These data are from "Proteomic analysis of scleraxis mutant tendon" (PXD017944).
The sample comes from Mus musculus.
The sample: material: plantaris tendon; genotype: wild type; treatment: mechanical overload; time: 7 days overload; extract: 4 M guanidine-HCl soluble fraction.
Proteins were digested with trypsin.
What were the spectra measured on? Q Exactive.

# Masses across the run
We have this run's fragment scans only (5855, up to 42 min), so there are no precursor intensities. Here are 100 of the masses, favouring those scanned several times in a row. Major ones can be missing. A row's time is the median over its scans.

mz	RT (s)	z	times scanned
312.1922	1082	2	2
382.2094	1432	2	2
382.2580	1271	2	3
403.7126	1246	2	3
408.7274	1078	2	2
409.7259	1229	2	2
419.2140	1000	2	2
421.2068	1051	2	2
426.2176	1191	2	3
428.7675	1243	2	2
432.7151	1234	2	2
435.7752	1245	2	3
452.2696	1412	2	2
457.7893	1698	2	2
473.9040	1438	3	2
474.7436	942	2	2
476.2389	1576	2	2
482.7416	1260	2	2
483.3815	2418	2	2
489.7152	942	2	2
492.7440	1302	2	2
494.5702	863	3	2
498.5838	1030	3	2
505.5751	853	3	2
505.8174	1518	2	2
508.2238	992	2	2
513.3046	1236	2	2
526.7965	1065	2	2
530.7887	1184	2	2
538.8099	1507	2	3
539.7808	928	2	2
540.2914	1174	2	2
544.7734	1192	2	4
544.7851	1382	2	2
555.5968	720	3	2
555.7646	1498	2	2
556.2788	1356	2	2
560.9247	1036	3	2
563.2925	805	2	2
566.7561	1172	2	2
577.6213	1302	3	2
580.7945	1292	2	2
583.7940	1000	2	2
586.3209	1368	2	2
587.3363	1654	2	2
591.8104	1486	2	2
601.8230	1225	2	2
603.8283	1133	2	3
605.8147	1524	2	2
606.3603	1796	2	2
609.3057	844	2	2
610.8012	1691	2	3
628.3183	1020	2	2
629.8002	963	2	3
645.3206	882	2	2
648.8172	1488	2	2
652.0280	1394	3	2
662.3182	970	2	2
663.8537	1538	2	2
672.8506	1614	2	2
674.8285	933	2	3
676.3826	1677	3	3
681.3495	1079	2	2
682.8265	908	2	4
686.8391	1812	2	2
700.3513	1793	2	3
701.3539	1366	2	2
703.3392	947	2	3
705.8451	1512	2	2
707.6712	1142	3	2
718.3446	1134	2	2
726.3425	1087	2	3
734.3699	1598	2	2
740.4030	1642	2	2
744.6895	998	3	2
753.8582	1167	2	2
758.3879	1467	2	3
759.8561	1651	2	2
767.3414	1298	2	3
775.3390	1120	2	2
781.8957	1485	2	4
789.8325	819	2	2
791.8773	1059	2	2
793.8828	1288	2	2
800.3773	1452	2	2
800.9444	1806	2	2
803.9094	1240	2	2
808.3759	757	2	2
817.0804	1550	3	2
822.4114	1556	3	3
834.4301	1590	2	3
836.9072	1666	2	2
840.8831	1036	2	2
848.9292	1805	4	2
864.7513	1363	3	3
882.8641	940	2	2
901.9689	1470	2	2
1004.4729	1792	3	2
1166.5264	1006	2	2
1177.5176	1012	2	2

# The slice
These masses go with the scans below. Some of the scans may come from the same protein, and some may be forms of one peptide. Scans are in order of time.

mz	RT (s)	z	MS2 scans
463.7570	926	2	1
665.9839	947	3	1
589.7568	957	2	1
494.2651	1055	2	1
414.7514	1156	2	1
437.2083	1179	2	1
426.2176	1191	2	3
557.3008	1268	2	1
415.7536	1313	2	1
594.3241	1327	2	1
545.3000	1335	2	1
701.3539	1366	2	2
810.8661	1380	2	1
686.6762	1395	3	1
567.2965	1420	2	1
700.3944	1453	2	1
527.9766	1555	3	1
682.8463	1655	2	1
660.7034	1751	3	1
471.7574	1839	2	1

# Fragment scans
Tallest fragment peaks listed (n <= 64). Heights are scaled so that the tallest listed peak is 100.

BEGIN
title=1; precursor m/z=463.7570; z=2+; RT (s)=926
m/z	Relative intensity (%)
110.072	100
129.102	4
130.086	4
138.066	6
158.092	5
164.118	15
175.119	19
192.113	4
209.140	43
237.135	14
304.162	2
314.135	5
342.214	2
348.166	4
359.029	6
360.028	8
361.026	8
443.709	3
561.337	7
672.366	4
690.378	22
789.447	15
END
Matched peaks:
ion	m/z
y1 +R	175.119
y4 +RVM	561.337
y5 +E	690.378
y6 +V	789.447
b2 +HV	237.135
y1-NH3	158.092
y5-H2O	672.366
b3-H2O	348.166
a2	209.140
immonium H	110.072
Match: HVERVMR
Confidence: good, 90%
Next best: none found

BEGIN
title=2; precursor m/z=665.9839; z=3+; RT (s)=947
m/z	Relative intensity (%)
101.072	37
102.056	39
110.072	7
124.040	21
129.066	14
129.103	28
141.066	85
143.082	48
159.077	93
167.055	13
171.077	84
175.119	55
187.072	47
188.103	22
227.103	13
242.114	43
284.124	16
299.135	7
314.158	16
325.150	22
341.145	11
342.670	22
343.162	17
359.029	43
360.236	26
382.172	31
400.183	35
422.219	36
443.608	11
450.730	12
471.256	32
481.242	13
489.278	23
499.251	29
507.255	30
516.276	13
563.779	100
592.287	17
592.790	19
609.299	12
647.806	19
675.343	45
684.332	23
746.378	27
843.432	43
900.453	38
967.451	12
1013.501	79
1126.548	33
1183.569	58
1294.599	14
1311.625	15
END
Matched peaks:
ion	m/z
y1 +R	175.119
y3 +GK	360.236
y4 +E	489.278
y6 +GE	675.343
y7 +A	746.378
y8 +P	843.432
y8 2+	422.219
y9 +G	900.453
y9 2+	450.730
y10 +P(+15.99)	1013.501
y10 2+	507.255
y11 +P(+15.99)	1126.548
y11 2+	563.779
y12 +G	1183.569
y12 2+	592.287
y13 +Q	1311.625
b2 +GE	187.072
y13-NH3	1294.599
y13-NH3 2+	647.806
a2	159.077
internal-GA	129.066
internal-P(+15.99)G-CO	143.082
internal-P(+15.99)G	171.077
internal-P(+15.99)P(+15.99)	227.103
internal-P(+15.99)GA	242.114
internal-GP(+15.99)P(+15.99)	284.124
internal-QGP(+15.99)	299.135
internal-GP(+15.99)P(+15.99)G	341.145
internal-P(+15.99)GAT	343.162
internal-P(+15.99)GATG	400.183
internal-P(+15.99)GATGV	499.251
immonium Q	101.072
immonium E	102.056
y12 2+ isotope	592.790
Match: GEP(+15.99)GATGVQGP(+15.99)P(+15.99)GPAGEEGKR
Confidence: tentative, 45%
Next best: none found

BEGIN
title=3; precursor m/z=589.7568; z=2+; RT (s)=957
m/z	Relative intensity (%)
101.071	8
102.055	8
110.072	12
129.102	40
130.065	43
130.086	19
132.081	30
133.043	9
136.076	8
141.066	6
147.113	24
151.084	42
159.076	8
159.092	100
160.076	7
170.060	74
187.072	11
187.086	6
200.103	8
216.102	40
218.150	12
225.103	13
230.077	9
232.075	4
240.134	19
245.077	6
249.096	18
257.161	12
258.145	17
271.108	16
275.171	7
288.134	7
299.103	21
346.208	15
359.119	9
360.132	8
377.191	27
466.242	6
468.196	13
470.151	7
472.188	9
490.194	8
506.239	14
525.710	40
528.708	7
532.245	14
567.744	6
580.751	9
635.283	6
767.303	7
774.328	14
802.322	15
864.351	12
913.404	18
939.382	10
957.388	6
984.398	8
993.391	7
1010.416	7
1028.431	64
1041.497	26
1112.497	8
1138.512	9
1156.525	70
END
Matched peaks: none made
Match: not identified

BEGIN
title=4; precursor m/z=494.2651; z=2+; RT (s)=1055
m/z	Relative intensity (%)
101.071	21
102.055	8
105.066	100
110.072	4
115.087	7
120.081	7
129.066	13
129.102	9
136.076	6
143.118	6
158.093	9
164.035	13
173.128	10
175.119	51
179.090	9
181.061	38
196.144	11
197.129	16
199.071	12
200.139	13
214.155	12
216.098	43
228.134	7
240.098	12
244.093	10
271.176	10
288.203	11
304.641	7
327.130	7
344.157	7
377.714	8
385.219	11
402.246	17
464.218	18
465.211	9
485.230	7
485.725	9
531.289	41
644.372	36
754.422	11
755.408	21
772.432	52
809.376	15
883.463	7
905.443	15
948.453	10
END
Matched peaks:
ion	m/z
y1 +R	175.119
y2 +I	288.203
y3 +N	402.246
y4 +E	531.289
y5 +I	644.372
y6 +Q	772.432
b2 +SQ	216.098
b3 +Q	344.157
y1-NH3	158.093
y2-NH3	271.176
y3-NH3	385.219
y6-H2O	754.422
y6-NH3	755.408
y6-H2O 2+	377.714
y7-NH3	883.463
b2-NH3	199.071
b3-NH3	327.130
internal-NI-CO	200.139
internal-NI	228.134
internal-EN	244.093
immonium Q	101.071
immonium E	102.055
Match: SQQIENIR
Confidence: firm, 99%
Next best: none found

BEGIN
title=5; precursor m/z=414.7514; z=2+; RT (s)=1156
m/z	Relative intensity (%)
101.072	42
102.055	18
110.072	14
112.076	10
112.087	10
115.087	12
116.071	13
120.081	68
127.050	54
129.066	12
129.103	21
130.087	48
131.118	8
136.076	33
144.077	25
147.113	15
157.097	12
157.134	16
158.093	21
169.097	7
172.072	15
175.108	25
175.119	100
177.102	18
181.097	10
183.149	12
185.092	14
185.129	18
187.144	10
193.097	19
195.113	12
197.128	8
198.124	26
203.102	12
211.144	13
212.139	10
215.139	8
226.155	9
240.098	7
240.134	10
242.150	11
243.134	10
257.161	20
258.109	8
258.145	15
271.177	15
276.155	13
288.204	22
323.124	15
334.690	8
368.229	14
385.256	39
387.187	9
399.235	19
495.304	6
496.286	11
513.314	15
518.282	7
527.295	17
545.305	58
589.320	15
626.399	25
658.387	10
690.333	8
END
Matched peaks:
ion	m/z
y1 +R	175.119
y2 +L	288.204
y3 +P	385.256
y4 +Q	513.314
y4 2+	257.161
y5 +L	626.399
b2 +TT	203.102
y1-NH3	158.093
y2-NH3	271.177
y3-NH3	368.229
y4-H2O	495.304
y4-NH3	496.286
b2-H2O	185.092
a2	175.108
immonium Q	101.072
immonium R-NH3	112.087
Match: TTLQPLR
Confidence: firm, 99%
Next best: none found

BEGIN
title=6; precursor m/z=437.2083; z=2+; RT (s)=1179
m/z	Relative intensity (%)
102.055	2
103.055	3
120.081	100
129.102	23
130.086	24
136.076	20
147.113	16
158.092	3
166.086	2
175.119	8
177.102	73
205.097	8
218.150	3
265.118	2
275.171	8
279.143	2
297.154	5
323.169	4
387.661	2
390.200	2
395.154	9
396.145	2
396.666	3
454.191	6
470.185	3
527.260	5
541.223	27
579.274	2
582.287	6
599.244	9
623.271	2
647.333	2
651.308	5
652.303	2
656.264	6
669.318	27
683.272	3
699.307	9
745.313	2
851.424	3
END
Matched peaks:
ion	m/z
y1 +K	147.113
y2 +A	218.150
y3 +G	275.171
y6 +GLD(+21.98)	582.287
y7 +S	669.318
b2 +GF	205.097
b6	599.244
b7 +G	656.264
y1-H2O	129.102
y1-NH3	130.086
y4-NH3	395.154
y7-H2O	651.308
a2	177.102
immonium F	120.081
Match: GFSGLDGAK with a sodium ion in place of a proton (+21.982 Da) (unlocalised)
Confidence: good, 90%
Next best: none found

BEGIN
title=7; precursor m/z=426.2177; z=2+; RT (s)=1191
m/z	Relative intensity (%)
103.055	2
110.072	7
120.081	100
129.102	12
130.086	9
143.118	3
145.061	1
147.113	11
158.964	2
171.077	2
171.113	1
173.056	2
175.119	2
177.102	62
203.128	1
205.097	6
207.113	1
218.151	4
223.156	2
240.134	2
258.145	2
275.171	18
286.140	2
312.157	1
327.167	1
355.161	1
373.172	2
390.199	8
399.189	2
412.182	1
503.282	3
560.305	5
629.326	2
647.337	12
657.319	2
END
Compared with scan 6, the neutral mass is about 21.98 Da lighter. Shared peaks include that scan's b2, y1, y2 and y3. Moved by the same mass: scan 6's y6 to 560.305, y7 to 647.337.
Matched peaks:
ion	m/z
y1 +K	147.113
y2 +A	218.151
y3 +G	275.171
y4 +D	390.199
y5 +L	503.282
y6 +G	560.305
y7 +S	647.337
b2 +GF	205.097
y1-H2O	129.102
y1-NH3	130.086
y3-NH3	258.145
y4-NH3	373.172
y7-H2O	629.326
a2	177.102
internal-GL-CO	143.118
internal-SG	145.061
internal-GL	171.113
internal-DG	173.056
internal-GLD	286.140
immonium F	120.081
Match: GFSGLDGAK
Confidence: firm, 99%
Next best: none found

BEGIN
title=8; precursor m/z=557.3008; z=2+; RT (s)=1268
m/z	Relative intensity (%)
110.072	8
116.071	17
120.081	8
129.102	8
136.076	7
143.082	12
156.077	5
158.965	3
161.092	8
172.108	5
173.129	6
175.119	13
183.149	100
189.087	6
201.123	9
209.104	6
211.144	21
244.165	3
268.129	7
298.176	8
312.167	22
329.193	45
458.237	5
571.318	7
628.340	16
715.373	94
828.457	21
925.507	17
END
Matched peaks:
ion	m/z
y1 +R	175.119
y3 +PG	329.193
y4 +E	458.237
y5 +L	571.318
y6 +G	628.340
y7 +S	715.373
y8 +I	828.457
y9 +P	925.507
b2 +ST	189.087
y3-NH3	312.167
b3-H2O	268.129
a2	161.092
internal-IS-CO	173.129
internal-PI-CO	183.149
internal-IS	201.123
internal-PI	211.144
internal-PIS	298.176
Match: STPISGLEPGR
Confidence: firm, 99%
Next best: none found

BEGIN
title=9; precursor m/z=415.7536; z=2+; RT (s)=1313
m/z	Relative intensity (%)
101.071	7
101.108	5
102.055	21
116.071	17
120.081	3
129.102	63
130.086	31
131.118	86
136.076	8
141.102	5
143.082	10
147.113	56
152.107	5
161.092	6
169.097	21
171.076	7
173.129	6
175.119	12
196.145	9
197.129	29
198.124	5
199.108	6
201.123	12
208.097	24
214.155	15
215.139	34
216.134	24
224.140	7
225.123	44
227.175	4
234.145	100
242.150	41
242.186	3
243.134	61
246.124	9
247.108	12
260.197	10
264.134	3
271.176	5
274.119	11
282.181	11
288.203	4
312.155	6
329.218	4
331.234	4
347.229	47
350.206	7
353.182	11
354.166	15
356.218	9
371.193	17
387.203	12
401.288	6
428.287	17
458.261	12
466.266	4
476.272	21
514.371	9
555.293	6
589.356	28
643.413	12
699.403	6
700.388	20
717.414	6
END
Matched peaks:
ion	m/z
y1 +K	147.113
y2 +S	234.145
y3 +L	347.229
y4 +E	476.272
y5 +L	589.356
y6 +Q	717.414
b2 +LQ	242.150
y1-H2O	129.102
y1-NH3	130.086
y2-H2O	216.134
y3-H2O	329.218
y4-H2O	458.261
y6-H2O	699.403
y6-NH3	700.388
y6-H2O 2+	350.206
b2-H2O	224.140
b2-NH3	225.123
b4-H2O	466.266
a2	214.155
internal-LS-CO	173.129
internal-LS	201.123
internal-LE-CO	215.139
internal-LE	243.134
internal-QLE-H2O	353.182
internal-LEL	356.218
internal-QLE	371.193
immonium Q	101.071
immonium K	101.108
immonium E	102.055
Match: LQLELSK
Confidence: good, 90%
Next best: none found

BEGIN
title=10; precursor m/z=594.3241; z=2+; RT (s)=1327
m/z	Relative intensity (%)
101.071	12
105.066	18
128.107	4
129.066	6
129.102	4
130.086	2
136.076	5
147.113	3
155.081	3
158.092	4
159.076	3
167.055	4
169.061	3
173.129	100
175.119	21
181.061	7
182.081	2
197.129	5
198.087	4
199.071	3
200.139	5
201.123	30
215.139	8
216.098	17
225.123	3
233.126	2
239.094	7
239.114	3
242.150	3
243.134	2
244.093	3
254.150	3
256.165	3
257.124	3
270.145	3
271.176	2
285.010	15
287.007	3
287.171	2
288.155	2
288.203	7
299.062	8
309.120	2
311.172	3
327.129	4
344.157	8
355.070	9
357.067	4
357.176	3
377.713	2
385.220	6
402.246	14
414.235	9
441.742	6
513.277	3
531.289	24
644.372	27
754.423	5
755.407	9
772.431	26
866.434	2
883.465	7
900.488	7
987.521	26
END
Compared with scan 4, the neutral mass is about 200.12 Da heavier. Recurring here: that scan's y1, y2, y3, y4, y5 and y6.
Matched peaks:
ion	m/z
y1 +R	175.119
y2 +I	288.203
y3 +N	402.246
y4 +E	531.289
y5 +I	644.372
y6 +Q	772.431
y7 +Q	900.488
y8 +S	987.521
b2 +SL	201.123
b3 +S	288.155
y1-NH3	158.092
y2-NH3	271.176
y3-NH3	385.220
y4-H2O	513.277
y6-H2O	754.423
y6-NH3	755.407
y6-H2O 2+	377.713
y7-NH3	883.465
y7-H2O 2+	441.742
b3-H2O	270.145
a2	173.129
internal-SQ-H2O	198.087
internal-IE-CO	215.139
internal-SQ	216.098
internal-IE-H2O	225.123
internal-QI	242.150
internal-IE	243.134
internal-EN	244.093
internal-QQ	257.124
internal-SQQ	344.157
internal-IEN	357.176
immonium Q	101.071
Match: SLSQQIENIR
Confidence: firm, 99%
Next best: none found

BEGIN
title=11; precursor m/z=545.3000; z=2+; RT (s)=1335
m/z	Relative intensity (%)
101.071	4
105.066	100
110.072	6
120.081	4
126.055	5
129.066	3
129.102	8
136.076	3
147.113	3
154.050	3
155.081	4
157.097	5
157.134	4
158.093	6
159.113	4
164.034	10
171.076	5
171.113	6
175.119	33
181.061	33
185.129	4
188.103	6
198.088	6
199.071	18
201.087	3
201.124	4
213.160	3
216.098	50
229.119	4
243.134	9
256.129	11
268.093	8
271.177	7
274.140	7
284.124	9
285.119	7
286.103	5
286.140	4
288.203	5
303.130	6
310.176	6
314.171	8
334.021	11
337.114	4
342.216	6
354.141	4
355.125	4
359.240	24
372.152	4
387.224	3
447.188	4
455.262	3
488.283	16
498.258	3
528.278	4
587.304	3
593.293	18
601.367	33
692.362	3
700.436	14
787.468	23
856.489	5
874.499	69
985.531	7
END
Matched peaks:
ion	m/z
y1 +R	175.119
y2 +I	288.203
y3 +A	359.240
y4 +E	488.283
y5 +L	601.367
y6 +V	700.436
y7 +S	787.468
y8 +S	874.499
b2 +SQ	216.098
b3 +S	303.130
y1-NH3	158.093
y2-NH3	271.177
y3-NH3	342.216
y8-H2O	856.489
y9-NH3	985.531
b2-H2O	198.088
b2-NH3	199.071
b3-H2O	285.119
b3-NH3	286.103
b4-H2O	372.152
a2	188.103
internal-AI-CO	157.134
internal-AI	185.129
internal-EA	201.087
internal-VL	213.160
internal-LE	243.134
internal-SSV-H2O	256.129
internal-SSV	274.140
internal-LEA	314.171
internal-SSVL	387.224
immonium Q	101.071
Match: SQSSVLEAIR
Confidence: firm, 99%
Next best: none found

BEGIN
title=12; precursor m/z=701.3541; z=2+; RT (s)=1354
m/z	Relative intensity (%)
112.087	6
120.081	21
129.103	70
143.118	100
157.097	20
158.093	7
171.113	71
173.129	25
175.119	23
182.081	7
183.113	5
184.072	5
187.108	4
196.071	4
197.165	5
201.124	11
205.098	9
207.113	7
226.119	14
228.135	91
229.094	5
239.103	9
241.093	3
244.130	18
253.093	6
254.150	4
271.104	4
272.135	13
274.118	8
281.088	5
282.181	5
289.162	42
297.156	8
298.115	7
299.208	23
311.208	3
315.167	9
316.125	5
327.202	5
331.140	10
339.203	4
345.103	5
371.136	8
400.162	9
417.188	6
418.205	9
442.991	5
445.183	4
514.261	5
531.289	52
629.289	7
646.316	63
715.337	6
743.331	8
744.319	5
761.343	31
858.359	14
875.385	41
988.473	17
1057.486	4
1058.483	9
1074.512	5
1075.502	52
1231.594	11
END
Matched peaks: none made
Match: none found
Some peaks fit a peptide that may have been co-isolated: AVGVSLNNDLENR [z=2] - b2 171.113, y1 175.119, b3 228.135, y2 289.162, b4 327.202, y3 418.205, y4 531.289, y5 646.316, y9 1074.512

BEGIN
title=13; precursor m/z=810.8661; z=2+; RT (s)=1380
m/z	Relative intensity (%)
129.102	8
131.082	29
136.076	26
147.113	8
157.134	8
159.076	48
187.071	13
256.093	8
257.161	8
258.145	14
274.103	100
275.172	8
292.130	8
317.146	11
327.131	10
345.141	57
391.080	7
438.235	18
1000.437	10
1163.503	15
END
Matched peaks:
ion	m/z
y1 +K	147.113
y2 +Q	275.172
y3 +Y	438.235
y8	1000.437
y9 +Y	1163.503
b2 +SA	159.076
b3 +D	274.103
b4 +A	345.141
y1-H2O	129.102
y2-H2O	257.161
y2-NH3	258.145
b3-H2O	256.093
b4-H2O	327.131
a2	131.082
a4	317.146
internal-AD	187.071
internal-YQ	292.130
immonium Y	136.076
Match: SADAIYDC(+57.02)SSLYQK
Confidence: firm, 99%
Next best: none found

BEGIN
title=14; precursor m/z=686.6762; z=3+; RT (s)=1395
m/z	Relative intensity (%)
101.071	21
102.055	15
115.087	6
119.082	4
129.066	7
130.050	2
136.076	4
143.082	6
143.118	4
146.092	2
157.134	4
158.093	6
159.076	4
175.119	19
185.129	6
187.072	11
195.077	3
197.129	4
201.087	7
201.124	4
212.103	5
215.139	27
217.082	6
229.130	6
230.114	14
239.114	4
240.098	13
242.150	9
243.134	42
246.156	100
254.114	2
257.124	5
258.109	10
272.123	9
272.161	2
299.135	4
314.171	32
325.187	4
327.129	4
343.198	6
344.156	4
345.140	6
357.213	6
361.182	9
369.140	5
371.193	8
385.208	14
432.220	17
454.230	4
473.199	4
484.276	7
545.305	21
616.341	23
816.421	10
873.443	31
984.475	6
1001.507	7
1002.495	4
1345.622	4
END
Matched peaks:
ion	m/z
y1 +R	175.119
y2 +A	246.156
y3 +D	361.182
y4 +A	432.220
y5 +L	545.305
y6 +A	616.341
y8 +EA	816.421
y9 +G	873.443
y10 +Q	1001.507
b2 +LE	243.134
b3 +A	314.171
b4 +A	385.208
b5 +V	484.276
y1-NH3	158.093
y2-NH3	229.130
y3-NH3	344.156
y10-NH3	984.475
a2	215.139
a4	357.213
internal-AA-CO	115.087
internal-AA	143.082
internal-AL-CO	157.134
internal-GE-CO	159.076
internal-AL	185.129
internal-GE	187.072
internal-EA	201.087
internal-VT	201.124
internal-TQ-H2O	212.103
internal-SE	217.082
internal-TQ	230.114
internal-EQ-H2O	240.098
internal-AAV	242.150
internal-EAA-H2O	254.114
internal-QQ	257.124
internal-EQ	258.109
internal-EAA	272.123
internal-AVT	272.161
internal-QSE-H2O	327.129
internal-AAVT	343.198
internal-QSE	345.140
internal-EAAV	371.193
internal-QSEQ	473.199
immonium Q	101.071
immonium E	102.055
Match: LEAAVTQSEQQGEAALADAR
Confidence: firm, 99%
Next best: none found

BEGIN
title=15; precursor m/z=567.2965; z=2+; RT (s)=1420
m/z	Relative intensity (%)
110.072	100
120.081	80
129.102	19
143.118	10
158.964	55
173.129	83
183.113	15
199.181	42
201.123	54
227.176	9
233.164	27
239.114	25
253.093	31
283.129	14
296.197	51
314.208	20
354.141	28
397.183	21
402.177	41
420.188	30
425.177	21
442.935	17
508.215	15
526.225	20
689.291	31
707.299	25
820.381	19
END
Matched peaks:
ion	m/z
y2 +TY	283.129
y3 +H	420.188
y6 +ATD	707.299
y7 +I	820.381
b2 +LS	201.123
b3 +I	314.208
y3-H2O	402.177
y6-H2O	689.291
b2-H2O	183.113
b3-H2O	296.197
a2	173.129
internal-II-CO	199.181
internal-II	227.176
internal-HT	239.114
internal-DH	253.093
internal-TDH	354.141
internal-ATDH	425.177
immonium H	110.072
Match: LSIIATDHTY
Confidence: firm, 99%
Next best: none found

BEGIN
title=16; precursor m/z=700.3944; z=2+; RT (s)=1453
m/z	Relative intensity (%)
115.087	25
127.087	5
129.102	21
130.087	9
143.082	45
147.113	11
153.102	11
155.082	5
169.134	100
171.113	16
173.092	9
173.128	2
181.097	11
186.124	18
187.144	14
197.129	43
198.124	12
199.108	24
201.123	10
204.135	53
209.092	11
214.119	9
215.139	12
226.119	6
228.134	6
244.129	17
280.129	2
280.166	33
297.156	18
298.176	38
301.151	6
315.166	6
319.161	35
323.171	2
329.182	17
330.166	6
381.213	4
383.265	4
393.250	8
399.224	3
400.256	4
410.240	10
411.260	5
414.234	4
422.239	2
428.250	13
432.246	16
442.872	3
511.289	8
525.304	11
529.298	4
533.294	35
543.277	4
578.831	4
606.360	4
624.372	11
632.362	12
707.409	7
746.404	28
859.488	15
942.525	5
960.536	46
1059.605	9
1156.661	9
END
Matched peaks: none made
Match: unassigned

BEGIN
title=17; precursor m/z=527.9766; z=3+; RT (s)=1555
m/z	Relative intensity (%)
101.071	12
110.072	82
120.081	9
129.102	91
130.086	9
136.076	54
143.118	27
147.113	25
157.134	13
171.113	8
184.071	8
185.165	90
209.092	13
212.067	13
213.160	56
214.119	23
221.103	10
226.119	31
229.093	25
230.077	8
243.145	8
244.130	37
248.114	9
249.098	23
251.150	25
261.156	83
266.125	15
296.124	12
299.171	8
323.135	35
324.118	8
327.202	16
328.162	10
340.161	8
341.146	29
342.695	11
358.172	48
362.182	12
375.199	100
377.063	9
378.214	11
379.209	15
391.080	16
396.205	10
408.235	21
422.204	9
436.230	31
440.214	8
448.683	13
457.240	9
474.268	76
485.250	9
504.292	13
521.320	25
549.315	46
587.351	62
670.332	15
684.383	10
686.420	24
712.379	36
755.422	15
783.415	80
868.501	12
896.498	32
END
Matched peaks:
ion	m/z
y1 +K	147.113
y2 +N	261.156
y3 +N	375.199
y4 +V	474.268
y5 +L	587.351
y6 +V	686.420
b2 +GL	171.113
b3 +Q	299.171
b4 +H	436.230
b5 +L	549.315
b6 +Y	712.379
b7 +A	783.415
b8 +L	896.498
y1-H2O	129.102
y1-NH3	130.086
y2-H2O	243.145
y2-NH3	244.130
y3-NH3	358.172
y4-NH3	457.240
a2	143.118
a4	408.235
a5	521.320
a6	684.383
a7	755.422
a8	868.501
internal-LV-CO	185.165
internal-LV	213.160
internal-VN	214.119
internal-NN	229.093
internal-HL	251.150
internal-QH	266.125
internal-LVN	327.202
internal-VNN	328.162
internal-LQH	379.209
internal-HLYA	485.250
immonium Q	101.071
immonium H	110.072
immonium Y	136.076
Match: GLQHLYALVLVNNK
Confidence: firm, 99%
Next best: none found

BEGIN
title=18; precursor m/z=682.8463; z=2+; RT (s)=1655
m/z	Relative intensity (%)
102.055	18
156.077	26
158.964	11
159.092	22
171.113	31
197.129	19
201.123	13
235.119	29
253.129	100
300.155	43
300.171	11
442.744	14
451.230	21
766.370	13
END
Matched peaks:
ion	m/z
y1 +H	156.077
y2 +P	253.129
y4 +PT	451.230
y7 +VTD	766.370
b2 +LG	171.113
b3 +E	300.155
y2-H2O	235.119
internal-VT	201.123
internal-LW	300.171
immonium E	102.055
immonium W	159.092
Match: LGELWVTDPTPH
Confidence: firm, 99%
Next best: none found

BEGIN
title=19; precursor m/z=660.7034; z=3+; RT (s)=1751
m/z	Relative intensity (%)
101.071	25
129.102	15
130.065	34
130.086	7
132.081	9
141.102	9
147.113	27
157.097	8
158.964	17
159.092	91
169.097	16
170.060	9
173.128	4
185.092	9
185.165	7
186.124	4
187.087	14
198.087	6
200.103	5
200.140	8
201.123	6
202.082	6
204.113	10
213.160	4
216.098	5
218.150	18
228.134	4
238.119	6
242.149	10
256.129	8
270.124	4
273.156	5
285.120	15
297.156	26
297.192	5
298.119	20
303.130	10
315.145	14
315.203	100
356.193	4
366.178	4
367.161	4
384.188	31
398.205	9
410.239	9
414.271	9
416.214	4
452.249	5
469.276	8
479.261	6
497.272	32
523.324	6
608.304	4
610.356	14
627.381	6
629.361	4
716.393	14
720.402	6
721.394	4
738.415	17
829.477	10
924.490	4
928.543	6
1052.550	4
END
Matched peaks:
ion	m/z
y1 +K	147.113
y2 +A	218.150
y3 +P	315.203
y4 +V	414.271
y6 +NT	629.361
y7 +S	716.393
y8 +L	829.477
y9 +V	928.543
b2 +SP	185.092
b3 +A	256.129
b4 +Q	384.188
b5 +I	497.272
b6 +L	610.356
b7 +Q	738.415
b8 +W	924.490
b9 +Q	1052.550
y1-H2O	129.102
y1-NH3	130.086
y2-H2O	200.140
y2-NH3	201.123
y3-H2O	297.192
b3-H2O	238.119
b4-H2O	366.178
b4-NH3	367.161
b5-H2O	479.261
b7-H2O	720.402
b7-NH3	721.394
a2	157.097
a3	228.134
a4	356.193
a5	469.276
internal-PA-CO	141.102
internal-PA	169.097
internal-VL-CO	185.165
internal-NT-H2O	198.087
internal-AQ	200.103
internal-SN	202.082
internal-VL	213.160
internal-NT	216.098
internal-QI	242.149
internal-SNT-H2O	285.120
internal-PAQ	297.156
internal-SNT	303.130
internal-QW	315.145
internal-PAQI	410.239
internal-LSNT	416.214
internal-PAQIL	523.324
immonium Q	101.071
immonium W	159.092
Match: SPAQILQWQVLSNTVPAK
Confidence: firm, 99%
Next best: none found

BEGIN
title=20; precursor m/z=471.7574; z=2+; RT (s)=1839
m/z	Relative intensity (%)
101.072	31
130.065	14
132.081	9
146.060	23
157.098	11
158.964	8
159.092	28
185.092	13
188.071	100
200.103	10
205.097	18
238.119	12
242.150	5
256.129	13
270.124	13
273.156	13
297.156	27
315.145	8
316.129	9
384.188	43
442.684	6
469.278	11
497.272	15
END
Compared with scan 19, this peptide measures about 1037.59 Da lighter. The peaks in common include that scan's b2, b3, b4 and b5.
Matched peaks:
ion	m/z
y1 +W	205.097
b2 +SP	185.092
b3 +A	256.129
b4 +Q	384.188
b5 +I	497.272
y2-H2O	315.145
y2-NH3	316.129
b3-H2O	238.119
a2	157.098
a5	469.278
internal-PAQ	297.156
immonium Q	101.072
immonium W	159.092
Match: SPAQILQW
Confidence: firm, 99%
Next best: none found

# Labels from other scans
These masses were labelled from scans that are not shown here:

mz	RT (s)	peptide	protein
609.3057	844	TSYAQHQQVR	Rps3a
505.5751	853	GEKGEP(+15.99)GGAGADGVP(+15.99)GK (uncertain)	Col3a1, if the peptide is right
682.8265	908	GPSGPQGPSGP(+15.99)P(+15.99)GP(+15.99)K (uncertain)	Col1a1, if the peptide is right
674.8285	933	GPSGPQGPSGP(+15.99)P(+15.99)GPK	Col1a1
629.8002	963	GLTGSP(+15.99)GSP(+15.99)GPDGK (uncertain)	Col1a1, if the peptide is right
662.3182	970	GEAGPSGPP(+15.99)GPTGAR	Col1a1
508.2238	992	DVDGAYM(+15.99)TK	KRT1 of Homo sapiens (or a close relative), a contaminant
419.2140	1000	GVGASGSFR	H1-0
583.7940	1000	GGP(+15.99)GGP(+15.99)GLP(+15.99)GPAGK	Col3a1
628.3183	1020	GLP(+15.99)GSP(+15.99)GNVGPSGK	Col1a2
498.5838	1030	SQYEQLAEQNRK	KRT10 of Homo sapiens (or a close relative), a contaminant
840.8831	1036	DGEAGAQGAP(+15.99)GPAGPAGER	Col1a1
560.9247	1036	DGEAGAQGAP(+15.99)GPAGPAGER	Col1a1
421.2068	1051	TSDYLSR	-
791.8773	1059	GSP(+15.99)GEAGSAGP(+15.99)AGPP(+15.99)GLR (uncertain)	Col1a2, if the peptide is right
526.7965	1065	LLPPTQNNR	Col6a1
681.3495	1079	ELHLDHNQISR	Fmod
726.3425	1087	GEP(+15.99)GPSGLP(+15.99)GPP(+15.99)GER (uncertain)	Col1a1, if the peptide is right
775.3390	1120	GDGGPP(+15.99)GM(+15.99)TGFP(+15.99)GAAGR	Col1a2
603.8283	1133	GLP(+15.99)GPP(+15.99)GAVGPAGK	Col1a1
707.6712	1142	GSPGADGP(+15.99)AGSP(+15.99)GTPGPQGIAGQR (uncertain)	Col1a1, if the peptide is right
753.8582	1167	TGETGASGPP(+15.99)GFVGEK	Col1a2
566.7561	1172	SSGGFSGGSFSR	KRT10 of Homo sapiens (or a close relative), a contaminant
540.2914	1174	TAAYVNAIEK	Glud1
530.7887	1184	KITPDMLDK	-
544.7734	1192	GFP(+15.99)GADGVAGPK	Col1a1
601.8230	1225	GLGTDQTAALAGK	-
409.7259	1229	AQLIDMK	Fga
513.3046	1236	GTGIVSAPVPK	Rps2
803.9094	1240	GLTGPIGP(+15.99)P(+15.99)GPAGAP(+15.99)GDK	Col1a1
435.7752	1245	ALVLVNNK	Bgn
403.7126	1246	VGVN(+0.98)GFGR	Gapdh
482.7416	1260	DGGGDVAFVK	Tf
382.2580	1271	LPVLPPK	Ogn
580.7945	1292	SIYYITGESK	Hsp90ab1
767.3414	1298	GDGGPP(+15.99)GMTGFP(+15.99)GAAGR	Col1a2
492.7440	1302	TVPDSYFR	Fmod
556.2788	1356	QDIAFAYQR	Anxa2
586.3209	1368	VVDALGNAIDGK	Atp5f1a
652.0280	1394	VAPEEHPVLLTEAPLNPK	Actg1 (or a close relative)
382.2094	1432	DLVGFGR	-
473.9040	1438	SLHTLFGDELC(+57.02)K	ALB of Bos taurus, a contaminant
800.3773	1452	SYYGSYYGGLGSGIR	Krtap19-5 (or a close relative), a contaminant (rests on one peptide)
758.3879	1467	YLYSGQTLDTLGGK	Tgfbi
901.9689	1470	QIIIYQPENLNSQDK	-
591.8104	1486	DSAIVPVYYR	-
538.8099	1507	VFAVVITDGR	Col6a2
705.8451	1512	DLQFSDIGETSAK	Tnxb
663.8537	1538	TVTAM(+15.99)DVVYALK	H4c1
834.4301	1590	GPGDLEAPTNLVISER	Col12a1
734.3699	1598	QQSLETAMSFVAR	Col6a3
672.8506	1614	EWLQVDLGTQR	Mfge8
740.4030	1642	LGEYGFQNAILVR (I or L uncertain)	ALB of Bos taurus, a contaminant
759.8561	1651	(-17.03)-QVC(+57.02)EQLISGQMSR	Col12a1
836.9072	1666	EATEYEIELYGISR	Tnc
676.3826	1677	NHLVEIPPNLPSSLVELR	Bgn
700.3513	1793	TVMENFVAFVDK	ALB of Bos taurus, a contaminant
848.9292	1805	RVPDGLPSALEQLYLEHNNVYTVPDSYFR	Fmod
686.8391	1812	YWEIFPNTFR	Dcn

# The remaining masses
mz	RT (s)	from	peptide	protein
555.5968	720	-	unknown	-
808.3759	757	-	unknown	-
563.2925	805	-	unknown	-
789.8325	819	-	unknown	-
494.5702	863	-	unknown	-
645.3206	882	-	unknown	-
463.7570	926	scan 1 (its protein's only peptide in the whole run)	HVERVMR	Ercc4 (rests on one peptide)
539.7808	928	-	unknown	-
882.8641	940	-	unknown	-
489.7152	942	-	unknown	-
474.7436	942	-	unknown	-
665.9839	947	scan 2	GEP(+15.99)GATGVQGP(+15.99)P(+15.99)GPAGEEGKR (only a guess)	Col1a1, if the peptide is right
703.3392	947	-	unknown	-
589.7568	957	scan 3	unknown	-
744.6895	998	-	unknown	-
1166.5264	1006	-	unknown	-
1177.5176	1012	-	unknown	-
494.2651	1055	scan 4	SQQIENIR	Col1a1
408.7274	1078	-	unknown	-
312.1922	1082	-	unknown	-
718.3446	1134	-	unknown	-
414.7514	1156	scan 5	TTLQPLR	Fn1
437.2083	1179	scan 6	GFSGLDGAK with a sodium ion in place of a proton (+21.982 Da) (unlocalised)	Col1a1
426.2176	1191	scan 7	GFSGLDGAK	Col1a1
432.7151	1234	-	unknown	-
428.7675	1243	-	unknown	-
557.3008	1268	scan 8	STPISGLEPGR	Tnxb
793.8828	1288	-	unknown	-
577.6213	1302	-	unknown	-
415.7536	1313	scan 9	LQLELSK	Lmna
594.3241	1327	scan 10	SLSQQIENIR	Col1a1
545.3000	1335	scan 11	SQSSVLEAIR	Col6a3
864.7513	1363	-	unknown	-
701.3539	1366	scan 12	unknown	-
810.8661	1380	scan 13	SADAIYDC(+57.02)SSLYQK	Angptl7
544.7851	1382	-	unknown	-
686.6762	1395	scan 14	LEAAVTQSEQQGEAALADAR	Krt81 (or a close relative), a contaminant
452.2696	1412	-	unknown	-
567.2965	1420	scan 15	LSIIATDHTY	Col6a1
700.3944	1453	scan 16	unknown	-
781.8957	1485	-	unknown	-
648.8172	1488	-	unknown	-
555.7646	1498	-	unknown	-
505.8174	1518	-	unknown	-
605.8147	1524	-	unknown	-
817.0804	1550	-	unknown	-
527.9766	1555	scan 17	GLQHLYALVLVNNK	Bgn
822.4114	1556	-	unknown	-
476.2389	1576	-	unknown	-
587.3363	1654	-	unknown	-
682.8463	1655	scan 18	LGELWVTDPTPH	Tnxb
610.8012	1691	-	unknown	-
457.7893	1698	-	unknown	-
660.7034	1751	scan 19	SPAQILQWQVLSNTVPAK	CSN3 of Bos taurus, a contaminant
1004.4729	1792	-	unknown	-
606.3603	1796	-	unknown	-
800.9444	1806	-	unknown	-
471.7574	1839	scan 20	SPAQILQW	CSN3 of Bos taurus, a contaminant
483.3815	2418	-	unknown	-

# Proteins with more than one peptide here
- Scans 4, 6, 7 and 10: 3 peptides of Collagen alpha-1(I) chain (Col1a1, P11087). These scans cover residues 258-266 and 1226-1235 of its 1453 residues. Scan 2 may belong here too.
- Scans 8 and 18: 2 peptides of Tenascin XB (Tnxb, A0A5F8MPH8). These scans cover residues 1342-1352 and 1390-1401 of its 4356 residues.
- Scans 19 and 20: 2 peptides of Kappa-casein (CSN3, P02668, Bos taurus), a common contaminant. These scans cover residues 90-107 of its 190 residues.